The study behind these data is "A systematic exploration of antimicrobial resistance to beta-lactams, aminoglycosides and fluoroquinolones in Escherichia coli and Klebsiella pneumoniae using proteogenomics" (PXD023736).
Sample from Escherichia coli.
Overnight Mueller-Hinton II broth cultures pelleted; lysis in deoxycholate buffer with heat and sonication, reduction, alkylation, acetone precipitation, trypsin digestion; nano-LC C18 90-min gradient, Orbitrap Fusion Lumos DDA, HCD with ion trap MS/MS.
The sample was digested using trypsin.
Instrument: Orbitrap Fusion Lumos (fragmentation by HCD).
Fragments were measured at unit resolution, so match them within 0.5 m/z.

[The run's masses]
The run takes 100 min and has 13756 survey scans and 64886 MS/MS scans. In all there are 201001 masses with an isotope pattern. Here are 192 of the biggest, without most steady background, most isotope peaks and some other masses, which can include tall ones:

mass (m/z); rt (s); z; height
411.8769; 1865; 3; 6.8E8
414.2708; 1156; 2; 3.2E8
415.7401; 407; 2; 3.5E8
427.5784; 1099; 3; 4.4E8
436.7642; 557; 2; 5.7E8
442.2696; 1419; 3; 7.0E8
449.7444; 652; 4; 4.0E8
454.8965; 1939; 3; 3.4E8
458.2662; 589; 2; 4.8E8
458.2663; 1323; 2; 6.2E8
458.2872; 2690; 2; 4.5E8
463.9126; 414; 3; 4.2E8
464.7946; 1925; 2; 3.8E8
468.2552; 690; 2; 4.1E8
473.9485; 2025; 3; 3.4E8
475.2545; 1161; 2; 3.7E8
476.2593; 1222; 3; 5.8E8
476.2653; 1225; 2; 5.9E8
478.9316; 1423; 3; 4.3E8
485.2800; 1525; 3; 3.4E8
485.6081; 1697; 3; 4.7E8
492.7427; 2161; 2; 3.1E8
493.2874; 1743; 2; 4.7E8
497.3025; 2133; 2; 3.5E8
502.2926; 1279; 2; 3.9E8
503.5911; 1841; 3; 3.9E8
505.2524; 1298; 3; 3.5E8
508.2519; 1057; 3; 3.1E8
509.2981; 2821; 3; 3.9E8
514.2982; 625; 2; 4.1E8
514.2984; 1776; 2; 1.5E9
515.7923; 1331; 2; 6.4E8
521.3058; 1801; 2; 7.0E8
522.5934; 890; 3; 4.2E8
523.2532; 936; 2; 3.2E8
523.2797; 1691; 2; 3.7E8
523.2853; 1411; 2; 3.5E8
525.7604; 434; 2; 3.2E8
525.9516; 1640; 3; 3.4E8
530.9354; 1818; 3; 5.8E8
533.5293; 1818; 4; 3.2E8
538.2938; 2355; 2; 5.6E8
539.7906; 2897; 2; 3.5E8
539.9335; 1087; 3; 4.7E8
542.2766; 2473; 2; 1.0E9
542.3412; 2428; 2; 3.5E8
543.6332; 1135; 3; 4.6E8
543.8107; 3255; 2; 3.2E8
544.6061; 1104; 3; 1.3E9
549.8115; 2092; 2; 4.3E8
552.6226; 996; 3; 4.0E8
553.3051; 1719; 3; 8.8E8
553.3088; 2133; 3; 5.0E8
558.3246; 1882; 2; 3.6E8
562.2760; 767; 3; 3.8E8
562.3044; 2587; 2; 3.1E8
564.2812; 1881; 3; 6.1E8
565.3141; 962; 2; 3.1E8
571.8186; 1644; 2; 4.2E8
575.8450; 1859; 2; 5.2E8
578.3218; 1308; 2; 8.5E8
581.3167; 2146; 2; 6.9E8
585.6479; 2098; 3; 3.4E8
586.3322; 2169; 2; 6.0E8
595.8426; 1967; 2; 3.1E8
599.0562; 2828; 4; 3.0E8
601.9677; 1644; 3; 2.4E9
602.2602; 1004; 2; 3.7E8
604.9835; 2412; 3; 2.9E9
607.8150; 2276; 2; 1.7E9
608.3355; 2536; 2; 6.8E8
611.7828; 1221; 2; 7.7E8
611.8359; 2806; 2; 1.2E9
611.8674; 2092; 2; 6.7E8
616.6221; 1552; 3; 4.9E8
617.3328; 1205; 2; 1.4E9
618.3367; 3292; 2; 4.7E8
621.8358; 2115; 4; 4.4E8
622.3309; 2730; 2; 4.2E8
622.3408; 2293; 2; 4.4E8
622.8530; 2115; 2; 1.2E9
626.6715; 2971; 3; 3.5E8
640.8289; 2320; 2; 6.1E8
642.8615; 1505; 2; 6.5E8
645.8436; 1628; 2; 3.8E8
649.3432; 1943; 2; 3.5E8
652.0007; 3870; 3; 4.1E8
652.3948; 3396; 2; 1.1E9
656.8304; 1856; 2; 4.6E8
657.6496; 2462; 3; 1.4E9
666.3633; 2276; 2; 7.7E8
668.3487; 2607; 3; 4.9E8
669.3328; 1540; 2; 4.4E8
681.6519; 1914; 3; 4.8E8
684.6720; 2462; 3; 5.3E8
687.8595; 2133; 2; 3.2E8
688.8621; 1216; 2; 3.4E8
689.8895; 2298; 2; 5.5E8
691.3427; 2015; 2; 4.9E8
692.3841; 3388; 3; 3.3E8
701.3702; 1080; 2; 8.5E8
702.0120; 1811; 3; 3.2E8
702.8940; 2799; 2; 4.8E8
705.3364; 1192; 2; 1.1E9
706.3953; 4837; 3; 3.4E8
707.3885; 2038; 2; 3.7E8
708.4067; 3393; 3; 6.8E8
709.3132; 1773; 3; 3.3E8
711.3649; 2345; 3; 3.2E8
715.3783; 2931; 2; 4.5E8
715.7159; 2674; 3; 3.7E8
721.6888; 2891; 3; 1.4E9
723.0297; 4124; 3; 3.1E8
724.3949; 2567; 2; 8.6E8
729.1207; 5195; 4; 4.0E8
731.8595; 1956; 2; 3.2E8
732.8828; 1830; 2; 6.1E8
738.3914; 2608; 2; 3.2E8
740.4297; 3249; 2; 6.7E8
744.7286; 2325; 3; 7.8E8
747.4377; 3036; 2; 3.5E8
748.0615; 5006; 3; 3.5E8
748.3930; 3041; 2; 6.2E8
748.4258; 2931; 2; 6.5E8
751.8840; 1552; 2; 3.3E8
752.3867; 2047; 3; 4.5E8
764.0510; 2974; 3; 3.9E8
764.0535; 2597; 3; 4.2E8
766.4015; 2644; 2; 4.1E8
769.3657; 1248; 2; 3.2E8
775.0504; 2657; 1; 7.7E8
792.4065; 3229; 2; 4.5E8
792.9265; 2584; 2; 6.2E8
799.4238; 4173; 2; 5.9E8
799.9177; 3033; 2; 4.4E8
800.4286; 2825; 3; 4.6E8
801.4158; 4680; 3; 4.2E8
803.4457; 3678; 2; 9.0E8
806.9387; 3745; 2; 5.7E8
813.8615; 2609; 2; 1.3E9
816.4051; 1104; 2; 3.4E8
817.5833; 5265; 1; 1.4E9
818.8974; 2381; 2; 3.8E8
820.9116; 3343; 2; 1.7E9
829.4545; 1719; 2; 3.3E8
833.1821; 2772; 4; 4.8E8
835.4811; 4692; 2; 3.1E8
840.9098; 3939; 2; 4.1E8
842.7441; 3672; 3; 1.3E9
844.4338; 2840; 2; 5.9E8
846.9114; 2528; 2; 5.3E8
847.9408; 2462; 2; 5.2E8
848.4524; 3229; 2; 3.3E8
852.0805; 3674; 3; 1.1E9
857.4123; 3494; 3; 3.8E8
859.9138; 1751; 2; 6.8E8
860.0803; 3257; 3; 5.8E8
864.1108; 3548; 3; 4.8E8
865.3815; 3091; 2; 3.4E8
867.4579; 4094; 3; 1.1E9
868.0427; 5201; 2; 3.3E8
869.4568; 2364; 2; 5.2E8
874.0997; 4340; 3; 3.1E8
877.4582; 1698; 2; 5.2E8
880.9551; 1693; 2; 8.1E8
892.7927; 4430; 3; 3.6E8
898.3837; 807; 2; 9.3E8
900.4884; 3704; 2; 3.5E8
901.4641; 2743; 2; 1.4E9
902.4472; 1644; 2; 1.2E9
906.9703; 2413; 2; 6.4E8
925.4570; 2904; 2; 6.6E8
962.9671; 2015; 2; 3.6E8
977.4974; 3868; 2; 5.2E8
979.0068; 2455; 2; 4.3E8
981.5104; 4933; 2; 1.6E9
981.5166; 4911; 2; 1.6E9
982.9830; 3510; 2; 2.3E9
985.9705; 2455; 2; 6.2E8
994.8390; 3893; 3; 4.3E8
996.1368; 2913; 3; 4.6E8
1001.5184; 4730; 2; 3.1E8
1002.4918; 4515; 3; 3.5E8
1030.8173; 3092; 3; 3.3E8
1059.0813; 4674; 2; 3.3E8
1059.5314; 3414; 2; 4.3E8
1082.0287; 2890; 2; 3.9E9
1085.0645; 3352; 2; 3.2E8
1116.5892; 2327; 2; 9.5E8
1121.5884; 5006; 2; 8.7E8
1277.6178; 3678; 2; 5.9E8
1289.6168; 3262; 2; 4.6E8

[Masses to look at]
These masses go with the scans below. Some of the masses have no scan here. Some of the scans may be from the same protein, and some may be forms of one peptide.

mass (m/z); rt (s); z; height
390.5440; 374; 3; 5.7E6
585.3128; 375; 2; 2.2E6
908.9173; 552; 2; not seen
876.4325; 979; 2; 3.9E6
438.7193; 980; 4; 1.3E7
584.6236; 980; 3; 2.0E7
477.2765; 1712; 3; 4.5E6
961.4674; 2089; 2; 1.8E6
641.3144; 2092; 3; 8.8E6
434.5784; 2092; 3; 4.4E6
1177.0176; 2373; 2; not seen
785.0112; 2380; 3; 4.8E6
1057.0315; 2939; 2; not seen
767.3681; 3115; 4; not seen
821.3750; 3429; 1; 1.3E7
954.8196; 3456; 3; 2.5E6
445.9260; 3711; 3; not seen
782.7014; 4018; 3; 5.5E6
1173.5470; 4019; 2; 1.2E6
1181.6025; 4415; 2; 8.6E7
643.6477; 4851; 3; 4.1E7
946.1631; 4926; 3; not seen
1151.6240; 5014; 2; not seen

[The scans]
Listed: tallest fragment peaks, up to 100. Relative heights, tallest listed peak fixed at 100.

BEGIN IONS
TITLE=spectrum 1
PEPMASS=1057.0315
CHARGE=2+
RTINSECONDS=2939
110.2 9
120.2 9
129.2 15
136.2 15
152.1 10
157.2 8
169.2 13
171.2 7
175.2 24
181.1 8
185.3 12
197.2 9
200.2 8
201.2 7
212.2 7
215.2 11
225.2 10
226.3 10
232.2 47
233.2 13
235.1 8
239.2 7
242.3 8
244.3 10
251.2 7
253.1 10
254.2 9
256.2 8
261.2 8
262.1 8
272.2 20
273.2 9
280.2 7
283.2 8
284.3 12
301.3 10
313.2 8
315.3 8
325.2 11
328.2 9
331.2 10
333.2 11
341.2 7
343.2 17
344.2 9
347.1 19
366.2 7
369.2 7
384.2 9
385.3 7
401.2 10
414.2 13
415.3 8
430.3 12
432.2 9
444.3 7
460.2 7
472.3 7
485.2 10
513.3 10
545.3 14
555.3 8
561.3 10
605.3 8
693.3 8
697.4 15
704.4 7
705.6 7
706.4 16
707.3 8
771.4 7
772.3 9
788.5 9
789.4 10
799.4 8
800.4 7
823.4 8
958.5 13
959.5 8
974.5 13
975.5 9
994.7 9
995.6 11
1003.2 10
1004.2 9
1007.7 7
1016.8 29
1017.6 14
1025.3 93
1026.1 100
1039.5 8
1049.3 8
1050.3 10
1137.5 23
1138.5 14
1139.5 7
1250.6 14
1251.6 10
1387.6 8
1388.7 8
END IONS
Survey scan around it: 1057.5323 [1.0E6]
Assigned peaks:
175.2 y1
232.2 y2
333.2 y3
706.4 y6
129.2 b2
242.3 b3
343.2 b4
561.3 b6
799.4 b8
704.4 b13++
157.2 y1-H2O
325.2 b4-H2O
472.3 b5-H2O
771.4 a8
110.2 immonium H
120.2 immonium F
136.2 immonium Y
707.3 y6 M+1
Suggested sequence: AGITFATHLYNAM[+15.9949]PYITGR (90%)
From: N-acetylglucosamine-6-phosphate deacetylase (nagA, P0AF19)

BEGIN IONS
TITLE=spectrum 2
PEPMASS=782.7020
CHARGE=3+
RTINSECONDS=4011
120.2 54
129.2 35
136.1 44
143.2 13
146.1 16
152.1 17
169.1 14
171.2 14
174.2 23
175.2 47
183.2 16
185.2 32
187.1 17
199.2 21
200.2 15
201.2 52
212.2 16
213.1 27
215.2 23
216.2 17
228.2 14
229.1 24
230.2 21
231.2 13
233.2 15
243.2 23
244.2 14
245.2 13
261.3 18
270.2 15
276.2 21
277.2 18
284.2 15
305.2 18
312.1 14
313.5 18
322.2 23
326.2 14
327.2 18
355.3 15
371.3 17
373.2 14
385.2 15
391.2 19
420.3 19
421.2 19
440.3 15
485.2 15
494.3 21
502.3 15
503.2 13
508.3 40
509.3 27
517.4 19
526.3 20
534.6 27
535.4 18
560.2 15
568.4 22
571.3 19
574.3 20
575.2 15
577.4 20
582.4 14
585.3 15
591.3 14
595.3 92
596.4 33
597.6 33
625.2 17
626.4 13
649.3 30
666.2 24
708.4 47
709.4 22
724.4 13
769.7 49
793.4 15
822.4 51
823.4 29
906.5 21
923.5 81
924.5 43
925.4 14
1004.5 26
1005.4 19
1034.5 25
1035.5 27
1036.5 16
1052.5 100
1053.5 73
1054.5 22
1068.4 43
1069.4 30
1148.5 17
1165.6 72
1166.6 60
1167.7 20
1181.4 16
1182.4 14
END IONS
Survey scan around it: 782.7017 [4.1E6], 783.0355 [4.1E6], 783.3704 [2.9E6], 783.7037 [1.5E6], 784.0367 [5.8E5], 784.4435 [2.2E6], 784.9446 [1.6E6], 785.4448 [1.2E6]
Assigned peaks:
175.2 y1
322.2 y2
421.2 y3
508.3 y4
595.3 y5
708.4 y6
822.4 y7
923.5 y8
1052.5 y9
1165.6 y10
276.2 b2
391.2 b3
649.3 b5
420.3 b6++
1068.4 b8
1181.4 b9
591.3 b9++
305.2 y2-NH3
906.5 y8-NH3
373.2 b3-H2O
120.2 immonium F
596.4 y5 M+1
709.4 y6 M+1
823.4 y7 M+1
924.5 y8 M+1
1053.5 y9 M+1
1069.4 b8 M+1
1166.6 y10 M+1
1182.4 b9 M+1
Suggested sequence: M[+15.9949]KDEEW[+3.9949]NDIIETNLSSVFR (85%)
From: 3-oxoacyl-[acyl-carrier-protein] reductase FabG (fabG, P0AEK2)

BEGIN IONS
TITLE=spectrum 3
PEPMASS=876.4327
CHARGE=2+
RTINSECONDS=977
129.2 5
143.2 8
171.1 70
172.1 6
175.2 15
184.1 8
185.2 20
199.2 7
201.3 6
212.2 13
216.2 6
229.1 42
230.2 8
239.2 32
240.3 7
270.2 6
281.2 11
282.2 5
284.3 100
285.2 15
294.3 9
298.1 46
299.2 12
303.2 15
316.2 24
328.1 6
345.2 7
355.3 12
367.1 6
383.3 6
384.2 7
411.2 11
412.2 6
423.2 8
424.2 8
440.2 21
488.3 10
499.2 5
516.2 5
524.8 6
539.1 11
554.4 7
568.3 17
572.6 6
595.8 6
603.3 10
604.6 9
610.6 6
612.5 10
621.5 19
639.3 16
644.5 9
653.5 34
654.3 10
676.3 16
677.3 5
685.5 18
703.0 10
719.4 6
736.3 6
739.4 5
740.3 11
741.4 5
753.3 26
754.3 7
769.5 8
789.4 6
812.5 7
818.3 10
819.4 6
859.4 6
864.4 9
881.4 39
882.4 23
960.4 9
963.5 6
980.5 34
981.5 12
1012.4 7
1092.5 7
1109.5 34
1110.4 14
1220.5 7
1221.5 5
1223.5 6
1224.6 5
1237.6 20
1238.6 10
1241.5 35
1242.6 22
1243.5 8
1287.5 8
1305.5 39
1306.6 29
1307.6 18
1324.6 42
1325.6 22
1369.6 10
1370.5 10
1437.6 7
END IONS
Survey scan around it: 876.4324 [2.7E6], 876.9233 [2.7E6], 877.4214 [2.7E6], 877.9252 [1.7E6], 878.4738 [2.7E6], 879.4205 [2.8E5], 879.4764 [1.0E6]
Assigned peaks:
294.3 y2
488.3 y4
603.3 y5
740.3 y6
1369.6 y12
685.5 y12++
171.1 b2
284.3 b3
383.3 b4
1012.4 b10
129.2 y1-H2O
881.4 b9-H2O
143.2 a2
355.3 a4
741.4 y6 M+1
1370.5 y12 M+1
Suggested sequence: VALVPTM[+15.9949]GNLHDGHM[+15.9949]K (90%)
From: Pantothenate synthetase (panC, P31663)

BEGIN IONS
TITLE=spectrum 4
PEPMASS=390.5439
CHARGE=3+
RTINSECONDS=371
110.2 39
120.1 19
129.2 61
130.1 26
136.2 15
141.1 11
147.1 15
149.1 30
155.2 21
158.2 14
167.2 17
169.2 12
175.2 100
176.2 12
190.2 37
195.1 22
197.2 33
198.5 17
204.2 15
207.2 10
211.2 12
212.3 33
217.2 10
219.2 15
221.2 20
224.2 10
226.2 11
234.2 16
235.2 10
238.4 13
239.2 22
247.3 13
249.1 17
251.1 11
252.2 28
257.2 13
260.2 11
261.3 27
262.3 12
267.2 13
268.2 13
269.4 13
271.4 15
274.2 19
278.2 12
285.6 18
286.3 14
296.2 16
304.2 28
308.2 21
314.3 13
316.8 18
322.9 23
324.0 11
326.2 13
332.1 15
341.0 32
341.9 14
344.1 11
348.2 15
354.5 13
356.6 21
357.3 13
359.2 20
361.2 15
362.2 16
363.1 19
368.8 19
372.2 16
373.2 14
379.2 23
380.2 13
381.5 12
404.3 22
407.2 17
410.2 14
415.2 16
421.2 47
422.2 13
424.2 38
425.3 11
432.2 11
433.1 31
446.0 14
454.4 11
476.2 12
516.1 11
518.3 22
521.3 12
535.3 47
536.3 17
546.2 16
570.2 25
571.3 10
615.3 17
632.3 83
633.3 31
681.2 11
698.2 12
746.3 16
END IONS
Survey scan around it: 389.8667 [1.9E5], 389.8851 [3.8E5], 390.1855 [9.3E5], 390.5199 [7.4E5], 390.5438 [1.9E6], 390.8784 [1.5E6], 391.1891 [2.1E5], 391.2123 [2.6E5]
Assigned peaks:
175.2 y1
274.2 y2
421.2 y3
535.3 y4
632.3 y5
316.8 y5++
746.3 y6
424.2 b4
257.2 y2-NH3
518.3 y4-NH3
407.2 b4-NH3
521.3 y9++ or b5-NH3
110.2 immonium H
120.1 immonium F
422.2 y3 M+1
425.3 b4 M+1
536.3 y4 M+1
633.3 y5 M+1
Suggested sequence: KGTHNPNFVR (99%)
From: N-acetylglucosamine-6-phosphate deacetylase (nagA, P0AF19)

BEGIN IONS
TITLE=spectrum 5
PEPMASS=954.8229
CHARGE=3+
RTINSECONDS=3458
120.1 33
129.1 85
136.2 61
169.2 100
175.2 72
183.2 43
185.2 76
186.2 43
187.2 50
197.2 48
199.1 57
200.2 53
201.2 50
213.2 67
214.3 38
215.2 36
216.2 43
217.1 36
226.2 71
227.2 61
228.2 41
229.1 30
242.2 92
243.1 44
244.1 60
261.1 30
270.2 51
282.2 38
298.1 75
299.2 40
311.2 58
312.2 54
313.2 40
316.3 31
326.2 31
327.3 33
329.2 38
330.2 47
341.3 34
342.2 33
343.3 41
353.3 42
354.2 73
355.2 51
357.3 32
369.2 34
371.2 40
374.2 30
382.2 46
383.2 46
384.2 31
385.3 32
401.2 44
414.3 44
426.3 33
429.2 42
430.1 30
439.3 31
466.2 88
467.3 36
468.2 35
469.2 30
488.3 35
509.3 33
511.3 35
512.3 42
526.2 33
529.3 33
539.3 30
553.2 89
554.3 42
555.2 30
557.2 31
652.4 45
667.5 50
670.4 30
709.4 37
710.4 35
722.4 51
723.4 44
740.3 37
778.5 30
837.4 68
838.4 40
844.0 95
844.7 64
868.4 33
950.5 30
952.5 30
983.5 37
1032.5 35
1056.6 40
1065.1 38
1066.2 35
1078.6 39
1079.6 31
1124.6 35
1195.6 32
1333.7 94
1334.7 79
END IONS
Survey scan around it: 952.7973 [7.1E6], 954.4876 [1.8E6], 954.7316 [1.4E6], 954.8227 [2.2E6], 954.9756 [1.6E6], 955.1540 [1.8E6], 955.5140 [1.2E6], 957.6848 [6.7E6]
Assigned peaks:
175.2 y1
369.2 y3
466.2 y4
553.2 y5
652.4 y6
837.4 y8
950.5 y9
1078.6 y10
187.2 b2
429.2 b4
557.2 b5
670.4 b6
1195.6 b12
952.5 a9
467.3 y4 M+1
554.3 y5 M+1
838.4 y8 M+1
1079.6 y10 M+1
Suggested sequence: VSELQIPVNAGSVDM[+15.9949]LDQLGQVSPGHR (99%)
From: Diaminopimelate decarboxylase (lysA, P00861)

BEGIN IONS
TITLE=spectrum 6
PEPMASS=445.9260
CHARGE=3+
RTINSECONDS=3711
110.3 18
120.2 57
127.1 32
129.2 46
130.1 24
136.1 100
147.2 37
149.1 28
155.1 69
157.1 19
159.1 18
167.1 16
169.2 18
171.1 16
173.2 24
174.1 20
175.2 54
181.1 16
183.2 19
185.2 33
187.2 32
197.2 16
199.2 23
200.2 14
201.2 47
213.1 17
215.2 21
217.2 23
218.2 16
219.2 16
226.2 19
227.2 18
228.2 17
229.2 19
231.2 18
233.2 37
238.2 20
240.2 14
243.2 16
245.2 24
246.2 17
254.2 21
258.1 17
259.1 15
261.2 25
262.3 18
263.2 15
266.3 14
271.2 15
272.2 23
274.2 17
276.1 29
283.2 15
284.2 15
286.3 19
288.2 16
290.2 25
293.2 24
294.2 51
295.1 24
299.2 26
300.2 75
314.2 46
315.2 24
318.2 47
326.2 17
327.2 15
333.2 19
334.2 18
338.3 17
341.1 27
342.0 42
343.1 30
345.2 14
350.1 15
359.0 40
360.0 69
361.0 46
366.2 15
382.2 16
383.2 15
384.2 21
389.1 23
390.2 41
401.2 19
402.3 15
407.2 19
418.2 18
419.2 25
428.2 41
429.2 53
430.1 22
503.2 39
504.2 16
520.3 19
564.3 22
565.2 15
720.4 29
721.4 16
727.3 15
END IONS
Assigned peaks:
147.2 y1
294.2 y2
407.2 y3
520.3 y4
720.4 y6
276.1 b2
390.2 b3
503.2 b4
258.1 b2-H2O
120.2 immonium F
504.2 b4 M+1
721.4 y6 M+1
Suggested sequence: M[+15.9949]KNLIAELLFK (99%)
From: Anti-adapter protein IraP (iraP, P0AAP0)

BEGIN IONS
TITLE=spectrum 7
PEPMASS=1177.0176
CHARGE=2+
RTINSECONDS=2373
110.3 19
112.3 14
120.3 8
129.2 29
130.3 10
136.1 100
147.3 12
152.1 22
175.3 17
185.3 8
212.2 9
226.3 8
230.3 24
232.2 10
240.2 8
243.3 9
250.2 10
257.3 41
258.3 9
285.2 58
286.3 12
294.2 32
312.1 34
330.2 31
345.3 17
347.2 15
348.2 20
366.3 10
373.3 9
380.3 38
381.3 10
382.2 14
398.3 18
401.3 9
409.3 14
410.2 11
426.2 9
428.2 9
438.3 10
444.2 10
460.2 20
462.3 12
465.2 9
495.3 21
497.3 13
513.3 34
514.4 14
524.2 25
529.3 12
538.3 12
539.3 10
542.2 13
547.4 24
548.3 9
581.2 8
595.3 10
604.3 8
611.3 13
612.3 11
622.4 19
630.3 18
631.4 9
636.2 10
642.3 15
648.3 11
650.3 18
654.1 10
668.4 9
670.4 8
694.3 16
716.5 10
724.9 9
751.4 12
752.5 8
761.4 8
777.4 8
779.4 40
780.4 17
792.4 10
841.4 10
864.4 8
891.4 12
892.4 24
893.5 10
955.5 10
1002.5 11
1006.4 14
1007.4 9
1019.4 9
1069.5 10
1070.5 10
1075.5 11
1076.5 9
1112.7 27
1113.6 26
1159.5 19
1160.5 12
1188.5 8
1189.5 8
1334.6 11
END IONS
Assigned peaks:
294.2 y2
409.3 y3
524.2 y4
611.3 y5
1019.4 y8
285.2 b2
398.3 b3
513.3 b4
650.3 b5
779.4 b6
892.4 b7
1006.4 b8
1334.6 b11
380.3 b3-H2O
495.3 b4-H2O
761.4 b6-H2O
1075.5 b9-H2O
257.3 a2
622.4 a5
751.4 a6
864.4 a7
120.3 immonium F
381.3 b3-H2O M+1
514.4 b4 M+1
780.4 b6 M+1
893.5 b7 M+1
1007.4 b8 M+1
Suggested sequence: HFIDHEINSIQNFM[+15.9949]SDDM[+15.9949]K (99%)
From: S-adenosylmethionine decarboxylase proenzyme (speD, P0A7F7)

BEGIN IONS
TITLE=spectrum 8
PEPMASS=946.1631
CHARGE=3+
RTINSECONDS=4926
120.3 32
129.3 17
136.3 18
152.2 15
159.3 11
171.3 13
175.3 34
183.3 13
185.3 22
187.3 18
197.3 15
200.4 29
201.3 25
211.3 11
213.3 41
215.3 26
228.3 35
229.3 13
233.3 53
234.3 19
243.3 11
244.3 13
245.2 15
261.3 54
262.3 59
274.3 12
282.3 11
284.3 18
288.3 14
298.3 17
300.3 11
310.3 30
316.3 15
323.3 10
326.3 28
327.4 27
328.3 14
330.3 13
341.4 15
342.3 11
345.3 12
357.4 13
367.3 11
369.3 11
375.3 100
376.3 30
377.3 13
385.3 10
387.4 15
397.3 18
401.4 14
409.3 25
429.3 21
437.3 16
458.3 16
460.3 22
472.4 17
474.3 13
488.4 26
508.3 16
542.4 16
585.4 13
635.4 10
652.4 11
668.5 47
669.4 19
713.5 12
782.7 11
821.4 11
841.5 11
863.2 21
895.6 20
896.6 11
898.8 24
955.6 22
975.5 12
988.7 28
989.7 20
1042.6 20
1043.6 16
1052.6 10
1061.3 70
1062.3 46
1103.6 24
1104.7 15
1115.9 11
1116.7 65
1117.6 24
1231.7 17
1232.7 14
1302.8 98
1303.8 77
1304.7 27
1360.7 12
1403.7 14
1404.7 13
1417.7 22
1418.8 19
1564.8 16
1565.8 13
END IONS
Assigned peaks:
175.3 y1
288.3 y2
401.4 y3
472.4 y4
585.4 y5
713.5 y6
841.5 y7
988.7 y8
1103.6 y9
1360.7 y11
863.2 y14++
898.8 y15++
1061.3 y18++
261.3 b2
375.3 b3
488.4 b4
233.3 a2
460.3 a4
357.4 y6++ or b3-H2O
120.3 immonium F
376.3 b3 M+1
989.7 y8 M+1
1104.7 y9 M+1
Suggested sequence: LFNLVQPDIAC[+57.0215]FGEKDFQQLALIR via the M+1 peak (50%); LFNLVQ[+0.9840]PDIAC[+57.0215]FGEKDFQQLALIR (20%)
From: Pantothenate synthetase (panC, P31663), if the peptide is right

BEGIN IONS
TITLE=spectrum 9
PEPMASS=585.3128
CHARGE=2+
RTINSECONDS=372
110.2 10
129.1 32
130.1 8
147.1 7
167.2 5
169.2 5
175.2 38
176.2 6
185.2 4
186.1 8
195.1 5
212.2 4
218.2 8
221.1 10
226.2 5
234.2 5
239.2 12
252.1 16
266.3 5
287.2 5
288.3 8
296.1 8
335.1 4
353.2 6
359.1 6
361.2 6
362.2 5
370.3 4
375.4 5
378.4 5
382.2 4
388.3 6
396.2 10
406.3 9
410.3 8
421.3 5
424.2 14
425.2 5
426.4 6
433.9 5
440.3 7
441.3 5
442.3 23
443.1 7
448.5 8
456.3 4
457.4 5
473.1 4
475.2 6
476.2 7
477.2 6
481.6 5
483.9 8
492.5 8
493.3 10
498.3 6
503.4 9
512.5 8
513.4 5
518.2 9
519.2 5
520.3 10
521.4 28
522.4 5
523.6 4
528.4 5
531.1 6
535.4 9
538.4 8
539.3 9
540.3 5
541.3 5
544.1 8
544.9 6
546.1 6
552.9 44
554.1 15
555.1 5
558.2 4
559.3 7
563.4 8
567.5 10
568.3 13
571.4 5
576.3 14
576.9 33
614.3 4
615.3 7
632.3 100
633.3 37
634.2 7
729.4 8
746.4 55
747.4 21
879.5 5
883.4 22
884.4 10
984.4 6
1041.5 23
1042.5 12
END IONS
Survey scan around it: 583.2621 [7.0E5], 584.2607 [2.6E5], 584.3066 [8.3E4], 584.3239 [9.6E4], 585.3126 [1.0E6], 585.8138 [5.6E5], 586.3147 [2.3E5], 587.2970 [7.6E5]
The same neutral mass as scan 4, at another charge and at about the same time. The peaks in common include that scan's b4, y1, y3, y4, y5 and y6.
Assigned peaks:
175.2 y1
421.3 y3
535.4 y4
632.3 y5
746.4 y6
883.4 y7
442.3 y7++
984.4 y8
1041.5 y9
186.1 b2
287.2 b3
424.2 b4
538.4 b5
518.2 y4-NH3
614.3 y5-H2O
615.3 y5-NH3
729.4 y6-NH3
406.3 b4-H2O
520.3 b5-H2O
396.2 a4
576.3 precursor-H2O++
425.2 b4 M+1
633.3 y5 M+1
747.4 y6 M+1
884.4 y7 M+1
1042.5 y9 M+1
Suggested sequence: KGTHNPNFVR (99%)
From: N-acetylglucosamine-6-phosphate deacetylase (nagA, P0AF19)

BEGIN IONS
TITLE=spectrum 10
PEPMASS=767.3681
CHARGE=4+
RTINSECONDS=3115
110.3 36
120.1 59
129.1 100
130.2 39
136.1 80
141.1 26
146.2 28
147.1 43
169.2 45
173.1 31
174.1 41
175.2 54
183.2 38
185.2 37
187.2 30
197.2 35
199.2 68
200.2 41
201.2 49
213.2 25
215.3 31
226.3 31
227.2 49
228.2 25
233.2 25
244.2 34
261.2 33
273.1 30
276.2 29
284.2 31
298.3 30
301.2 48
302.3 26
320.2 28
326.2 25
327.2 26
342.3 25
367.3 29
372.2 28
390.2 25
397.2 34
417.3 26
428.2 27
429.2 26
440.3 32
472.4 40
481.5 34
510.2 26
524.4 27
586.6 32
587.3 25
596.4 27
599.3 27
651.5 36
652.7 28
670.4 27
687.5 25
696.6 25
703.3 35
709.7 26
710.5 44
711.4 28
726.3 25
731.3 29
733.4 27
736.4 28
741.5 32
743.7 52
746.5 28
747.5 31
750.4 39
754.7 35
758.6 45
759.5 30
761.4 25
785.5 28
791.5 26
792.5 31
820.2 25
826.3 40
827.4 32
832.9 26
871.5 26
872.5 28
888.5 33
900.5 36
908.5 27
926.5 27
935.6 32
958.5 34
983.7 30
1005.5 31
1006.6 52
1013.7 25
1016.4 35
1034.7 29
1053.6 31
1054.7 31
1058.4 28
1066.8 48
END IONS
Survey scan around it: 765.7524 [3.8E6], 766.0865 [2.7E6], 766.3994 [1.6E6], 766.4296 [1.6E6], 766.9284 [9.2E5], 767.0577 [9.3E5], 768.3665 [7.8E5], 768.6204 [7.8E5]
Assigned peaks:
147.1 y1
935.6 y8
826.3 y14++
1005.5 y17++
1053.6 y18++
301.2 b2
298.3 b4++
417.3 b6++
481.5 b7++
1058.4 b8
1066.8 b17++
129.1 y1-H2O
320.2 y2-NH3
273.1 a2
120.1 immonium F
136.1 immonium Y
Suggested sequence: HYM[+15.9949]FHTKPEDLTDSERQEITAALW[+3.9949]K (75%)
From: S-adenosylmethionine decarboxylase proenzyme (speD, P0A7F7), if the peptide is right

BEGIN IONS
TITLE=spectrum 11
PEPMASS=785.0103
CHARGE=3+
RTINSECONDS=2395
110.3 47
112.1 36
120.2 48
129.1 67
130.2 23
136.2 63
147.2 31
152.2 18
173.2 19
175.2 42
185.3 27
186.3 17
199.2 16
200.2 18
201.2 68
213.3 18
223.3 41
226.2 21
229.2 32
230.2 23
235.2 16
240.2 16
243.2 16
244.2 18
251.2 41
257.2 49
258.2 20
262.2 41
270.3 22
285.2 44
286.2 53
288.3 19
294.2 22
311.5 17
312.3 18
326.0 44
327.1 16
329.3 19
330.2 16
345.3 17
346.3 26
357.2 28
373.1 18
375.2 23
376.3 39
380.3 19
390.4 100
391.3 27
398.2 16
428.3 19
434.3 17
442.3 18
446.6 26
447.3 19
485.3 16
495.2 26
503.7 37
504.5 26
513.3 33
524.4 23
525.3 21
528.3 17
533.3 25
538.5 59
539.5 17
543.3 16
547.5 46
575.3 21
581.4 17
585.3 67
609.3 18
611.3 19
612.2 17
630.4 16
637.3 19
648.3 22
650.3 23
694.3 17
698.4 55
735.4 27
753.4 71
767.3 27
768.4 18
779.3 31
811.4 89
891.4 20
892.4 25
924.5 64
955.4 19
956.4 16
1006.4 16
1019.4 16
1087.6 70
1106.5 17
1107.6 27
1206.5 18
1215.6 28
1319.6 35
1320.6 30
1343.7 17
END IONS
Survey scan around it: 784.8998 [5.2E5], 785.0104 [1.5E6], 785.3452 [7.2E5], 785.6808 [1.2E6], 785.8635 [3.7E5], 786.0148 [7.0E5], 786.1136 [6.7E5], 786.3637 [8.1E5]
The same neutral mass as scan 7, in a different charge state and at about the same time. The peaks in common include that scan's b4, b5, b7, b8, y2, y4, y5 and y8.
Assigned peaks:
147.2 y1
294.2 y2
524.4 y4
611.3 y5
1019.4 y8
285.2 b2
398.2 b3
513.3 b4
650.3 b5
326.0 b5++
390.4 b6++
892.4 b7
1006.4 b8
503.7 b8++
547.5 b9++
1206.5 b10
129.1 y1-H2O
495.2 b4-H2O
257.2 a2 or b4++
110.3 immonium H
120.2 immonium F
Suggested sequence: HFIDHEINSIQNFM[+15.9949]SDDM[+15.9949]K (99%)
From: S-adenosylmethionine decarboxylase proenzyme (speD, P0A7F7)

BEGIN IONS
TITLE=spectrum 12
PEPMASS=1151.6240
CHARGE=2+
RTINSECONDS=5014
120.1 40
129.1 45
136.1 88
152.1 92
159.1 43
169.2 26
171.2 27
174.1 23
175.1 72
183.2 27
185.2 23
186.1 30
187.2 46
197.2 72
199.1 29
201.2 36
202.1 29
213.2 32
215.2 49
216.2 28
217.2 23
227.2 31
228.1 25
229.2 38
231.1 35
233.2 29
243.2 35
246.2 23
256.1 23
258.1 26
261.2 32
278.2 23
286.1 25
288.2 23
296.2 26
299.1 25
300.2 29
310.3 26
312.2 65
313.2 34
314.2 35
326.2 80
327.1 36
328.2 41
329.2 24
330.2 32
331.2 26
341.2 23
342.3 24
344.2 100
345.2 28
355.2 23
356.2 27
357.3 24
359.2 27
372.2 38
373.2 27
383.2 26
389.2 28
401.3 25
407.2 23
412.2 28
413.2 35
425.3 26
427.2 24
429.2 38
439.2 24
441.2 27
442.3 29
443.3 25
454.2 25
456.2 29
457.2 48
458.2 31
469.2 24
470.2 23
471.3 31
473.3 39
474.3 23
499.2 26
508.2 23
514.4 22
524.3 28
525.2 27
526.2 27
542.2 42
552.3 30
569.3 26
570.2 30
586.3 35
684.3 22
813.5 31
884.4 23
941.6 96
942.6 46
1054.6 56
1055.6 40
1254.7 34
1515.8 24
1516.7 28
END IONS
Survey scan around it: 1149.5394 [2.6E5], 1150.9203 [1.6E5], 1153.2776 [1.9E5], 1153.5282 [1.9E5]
Assigned peaks:
175.1 y1
246.2 y2
359.2 y3
473.3 y4
586.3 y5
813.5 y7
941.6 y9
1054.6 y10
1254.7 y12
1515.8 y14
215.2 b2
344.2 b3
457.2 b4
570.2 b5
341.2 y3-H2O
342.3 y3-NH3
456.2 y4-NH3
197.2 b2-H2O
326.2 b3-H2O
439.2 b4-H2O
552.3 b5-H2O
187.2 a2
429.2 a4
942.6 y9 M+1
1055.6 y10 M+1
Suggested sequence: LTEILSETC[+57.0215]SIIGANILNIAR via the M+1 peak (85%)
From: S-adenosylmethionine decarboxylase proenzyme (speD, P0A7F7)

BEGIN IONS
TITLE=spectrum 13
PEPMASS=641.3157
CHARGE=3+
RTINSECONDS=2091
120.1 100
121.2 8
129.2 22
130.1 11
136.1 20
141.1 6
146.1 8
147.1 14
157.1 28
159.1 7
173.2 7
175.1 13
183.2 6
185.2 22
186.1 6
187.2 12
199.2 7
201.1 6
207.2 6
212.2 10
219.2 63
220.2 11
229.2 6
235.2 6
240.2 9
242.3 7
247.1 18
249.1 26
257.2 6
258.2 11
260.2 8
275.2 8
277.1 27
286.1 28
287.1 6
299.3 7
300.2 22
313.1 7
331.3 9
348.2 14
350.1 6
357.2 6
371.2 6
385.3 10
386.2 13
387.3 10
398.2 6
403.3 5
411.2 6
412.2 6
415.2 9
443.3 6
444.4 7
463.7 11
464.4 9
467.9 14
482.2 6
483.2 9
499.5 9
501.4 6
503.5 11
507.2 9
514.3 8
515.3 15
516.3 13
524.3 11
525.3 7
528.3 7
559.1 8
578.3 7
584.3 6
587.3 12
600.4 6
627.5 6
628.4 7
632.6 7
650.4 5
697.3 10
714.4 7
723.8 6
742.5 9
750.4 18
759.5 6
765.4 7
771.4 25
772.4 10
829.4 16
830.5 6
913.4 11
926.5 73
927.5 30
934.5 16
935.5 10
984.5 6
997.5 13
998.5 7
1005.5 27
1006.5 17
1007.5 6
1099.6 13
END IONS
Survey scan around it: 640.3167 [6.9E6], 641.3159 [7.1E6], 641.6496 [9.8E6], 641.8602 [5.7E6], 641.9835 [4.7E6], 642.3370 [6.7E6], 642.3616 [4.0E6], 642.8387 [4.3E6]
Assigned peaks:
147.1 y1
260.2 y2
650.4 y5
765.4 y6
723.8 y13++
483.2 y13+++
759.5 y14++
247.1 b2
129.2 y1-H2O
984.5 y8-NH3
229.2 b2-H2O
286.1 b3-H2O
219.2 a2
120.1 immonium F
Suggested sequence: FVGTATAGTDHVDEAW[+3.9949]LK (85%)
From: Erythronate-4-phosphate dehydrogenase (pdxB, P05459)

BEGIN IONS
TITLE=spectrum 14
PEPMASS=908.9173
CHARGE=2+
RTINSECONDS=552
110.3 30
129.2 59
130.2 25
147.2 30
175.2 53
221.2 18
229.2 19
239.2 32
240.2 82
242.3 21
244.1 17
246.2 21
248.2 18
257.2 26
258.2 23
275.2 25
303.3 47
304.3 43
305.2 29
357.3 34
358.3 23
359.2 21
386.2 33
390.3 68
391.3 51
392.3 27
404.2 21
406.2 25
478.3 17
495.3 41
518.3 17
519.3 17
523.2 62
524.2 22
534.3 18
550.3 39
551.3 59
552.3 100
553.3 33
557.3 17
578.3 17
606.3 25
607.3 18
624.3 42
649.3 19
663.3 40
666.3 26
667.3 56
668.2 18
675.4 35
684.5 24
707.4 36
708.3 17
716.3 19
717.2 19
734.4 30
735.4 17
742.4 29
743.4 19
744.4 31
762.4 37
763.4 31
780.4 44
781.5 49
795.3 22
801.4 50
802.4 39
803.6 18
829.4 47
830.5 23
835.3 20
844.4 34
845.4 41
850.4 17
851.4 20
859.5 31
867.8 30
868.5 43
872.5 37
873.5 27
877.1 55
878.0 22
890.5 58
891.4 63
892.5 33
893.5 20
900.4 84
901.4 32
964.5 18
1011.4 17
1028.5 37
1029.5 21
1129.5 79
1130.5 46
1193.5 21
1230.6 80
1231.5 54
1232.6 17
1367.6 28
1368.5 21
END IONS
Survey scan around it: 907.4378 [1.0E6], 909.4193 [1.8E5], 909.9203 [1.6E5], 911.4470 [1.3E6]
Assigned peaks:
175.2 y1
964.5 y9
1193.5 y11
716.3 y13++
780.4 y14++
844.4 y15++
386.2 b3
523.2 b4
624.3 b5
1011.4 b9
240.2 b2-H2O
606.3 b5-H2O
707.4 b6-H2O
835.3 b7-H2O
110.3 immonium H
524.2 b4 M+1
Suggested sequence: [+42.0106]-SQQHTTQASGQGM[+15.9949]LER (99%)
From: Adenine permease PurP (yieG, A0A9Q7EBF8)

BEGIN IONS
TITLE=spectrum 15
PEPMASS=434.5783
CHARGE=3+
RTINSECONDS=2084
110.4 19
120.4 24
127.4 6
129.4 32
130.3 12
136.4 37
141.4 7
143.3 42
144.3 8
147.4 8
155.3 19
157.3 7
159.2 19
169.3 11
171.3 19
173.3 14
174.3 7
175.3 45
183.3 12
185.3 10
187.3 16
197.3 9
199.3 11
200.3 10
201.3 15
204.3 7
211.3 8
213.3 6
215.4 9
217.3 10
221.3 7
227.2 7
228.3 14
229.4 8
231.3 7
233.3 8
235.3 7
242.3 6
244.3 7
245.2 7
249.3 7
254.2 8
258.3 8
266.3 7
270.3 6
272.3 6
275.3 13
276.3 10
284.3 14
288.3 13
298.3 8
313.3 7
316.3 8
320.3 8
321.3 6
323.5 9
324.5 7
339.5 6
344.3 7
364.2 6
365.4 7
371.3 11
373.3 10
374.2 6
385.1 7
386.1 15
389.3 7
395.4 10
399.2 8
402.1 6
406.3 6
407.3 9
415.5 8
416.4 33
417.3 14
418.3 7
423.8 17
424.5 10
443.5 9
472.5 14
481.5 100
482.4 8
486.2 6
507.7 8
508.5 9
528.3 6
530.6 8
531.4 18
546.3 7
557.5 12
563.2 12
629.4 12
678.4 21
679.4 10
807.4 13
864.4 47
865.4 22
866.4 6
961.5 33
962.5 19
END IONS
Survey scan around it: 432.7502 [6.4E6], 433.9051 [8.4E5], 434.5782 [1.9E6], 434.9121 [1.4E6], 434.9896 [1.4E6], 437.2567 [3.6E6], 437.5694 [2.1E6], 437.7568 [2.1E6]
Assigned peaks:
175.3 y1
288.3 y2
416.4 y3
531.4 y4
678.4 y5
807.4 y6
864.4 y7
961.5 y8
481.5 y8++
228.3 b3
143.3 a2
171.3 b2 or b4++
679.4 y5 M+1
865.4 y7 M+1
962.5 y8 M+1
Suggested sequence: VAGIPGEFDKLR (99%)
From: Erythronate-4-phosphate dehydrogenase (pdxB, P05459)

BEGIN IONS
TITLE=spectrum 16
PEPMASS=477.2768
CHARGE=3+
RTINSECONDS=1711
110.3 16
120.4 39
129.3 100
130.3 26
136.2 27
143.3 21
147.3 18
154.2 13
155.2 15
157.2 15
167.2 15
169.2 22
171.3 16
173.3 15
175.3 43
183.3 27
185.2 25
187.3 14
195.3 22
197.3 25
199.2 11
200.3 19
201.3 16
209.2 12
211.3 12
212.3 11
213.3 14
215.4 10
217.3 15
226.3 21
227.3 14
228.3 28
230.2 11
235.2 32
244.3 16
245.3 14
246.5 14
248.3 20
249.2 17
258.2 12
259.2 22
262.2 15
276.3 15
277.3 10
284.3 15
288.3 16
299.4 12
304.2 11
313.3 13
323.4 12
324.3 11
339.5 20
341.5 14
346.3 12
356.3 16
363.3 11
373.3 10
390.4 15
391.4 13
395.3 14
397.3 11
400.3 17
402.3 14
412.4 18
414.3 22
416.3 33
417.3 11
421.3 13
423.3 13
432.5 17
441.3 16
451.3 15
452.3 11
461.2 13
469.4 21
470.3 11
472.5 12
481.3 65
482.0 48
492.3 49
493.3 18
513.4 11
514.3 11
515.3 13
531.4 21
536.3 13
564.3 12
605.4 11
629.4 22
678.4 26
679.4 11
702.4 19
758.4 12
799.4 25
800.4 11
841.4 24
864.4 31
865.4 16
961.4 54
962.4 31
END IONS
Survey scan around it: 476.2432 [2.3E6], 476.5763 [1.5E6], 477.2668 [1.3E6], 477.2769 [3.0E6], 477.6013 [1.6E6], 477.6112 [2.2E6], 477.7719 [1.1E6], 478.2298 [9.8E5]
Relative to scan 15, the neutral mass is about 128.10 Da heavier. Shared peaks include scan 15's y1, y2, y3, y4, y5, y7, y8 and y8++. Moved by the same mass: scan 15's b3 to 356.3 (b4 here).
Assigned peaks:
175.3 y1
288.3 y2
416.3 y3
531.4 y4
678.4 y5
864.4 y7
961.4 y8
481.3 y8++
228.3 b2
299.4 b3
356.3 b4
469.4 b5
235.2 b5++
120.4 immonium F
417.3 y3 M+1
679.4 y5 M+1
865.4 y7 M+1
962.4 y8 M+1
Suggested sequence: KVAGIPGEFDKLR (99%)
From: Erythronate-4-phosphate dehydrogenase (pdxB, P05459)

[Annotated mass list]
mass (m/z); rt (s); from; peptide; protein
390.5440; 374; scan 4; KGTHNPNFVR; nagA
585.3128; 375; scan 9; KGTHNPNFVR; nagA
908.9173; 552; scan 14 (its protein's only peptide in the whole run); [+42.0106]-SQQHTTQASGQGM[+15.9949]LER; yieG (rests on one peptide)
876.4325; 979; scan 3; VALVPTM[+15.9949]GNLHDGHM[+15.9949]K; panC
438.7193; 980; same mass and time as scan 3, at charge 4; VALVPTM[+15.9949]GNLHDGHM[+15.9949]K; panC
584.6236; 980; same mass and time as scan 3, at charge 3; VALVPTM[+15.9949]GNLHDGHM[+15.9949]K; panC
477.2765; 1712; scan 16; KVAGIPGEFDKLR; pdxB
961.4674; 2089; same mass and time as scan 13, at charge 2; FVGTATAGTDHVDEAW[+3.9949]LK; pdxB
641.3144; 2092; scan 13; FVGTATAGTDHVDEAW[+3.9949]LK; pdxB
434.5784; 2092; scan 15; VAGIPGEFDKLR; pdxB
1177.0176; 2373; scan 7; HFIDHEINSIQNFM[+15.9949]SDDM[+15.9949]K; speD
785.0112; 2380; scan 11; HFIDHEINSIQNFM[+15.9949]SDDM[+15.9949]K; speD
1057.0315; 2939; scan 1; AGITFATHLYNAM[+15.9949]PYITGR; nagA
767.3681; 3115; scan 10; HYM[+15.9949]FHTKPEDLTDSERQEITAALW[+3.9949]K (uncertain); speD, if the peptide is right
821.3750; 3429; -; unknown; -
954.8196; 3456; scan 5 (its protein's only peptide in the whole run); VSELQIPVNAGSVDM[+15.9949]LDQLGQVSPGHR; lysA (rests on one peptide)
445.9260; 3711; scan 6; M[+15.9949]KNLIAELLFK; iraP
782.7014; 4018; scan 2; M[+15.9949]KDEEW[+3.9949]NDIIETNLSSVFR; fabG
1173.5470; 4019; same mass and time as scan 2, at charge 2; M[+15.9949]KDEEW[+3.9949]NDIIETNLSSVFR; fabG
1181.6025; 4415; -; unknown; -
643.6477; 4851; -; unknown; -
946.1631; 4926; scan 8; LFNLVQPDIAC[+57.0215]FGEKDFQQLALIR via the M+1 peak (only a guess); panC, if the peptide is right
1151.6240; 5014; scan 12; LTEILSETC[+57.0215]SIIGANILNIAR via the M+1 peak; speD

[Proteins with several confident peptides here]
- Scans 1, 4 and 9: 2 peptides of N-acetylglucosamine-6-phosphate deacetylase (nagA, P0AF19). These scans cover residues 140-149 and 209-227 of its 382 residues.
- Scans 7, 11 and 12: 2 peptides of S-adenosylmethionine decarboxylase proenzyme (speD, P0A7F7). These scans cover residues 48-68 and 179-197 of its 264 residues. Scan 10 may belong here too.
- Scans 13, 15 and 16: 3 peptides of Erythronate-4-phosphate dehydrogenase (pdxB, P05459). These scans cover residues 61-78 and 328-340 of its 378 residues.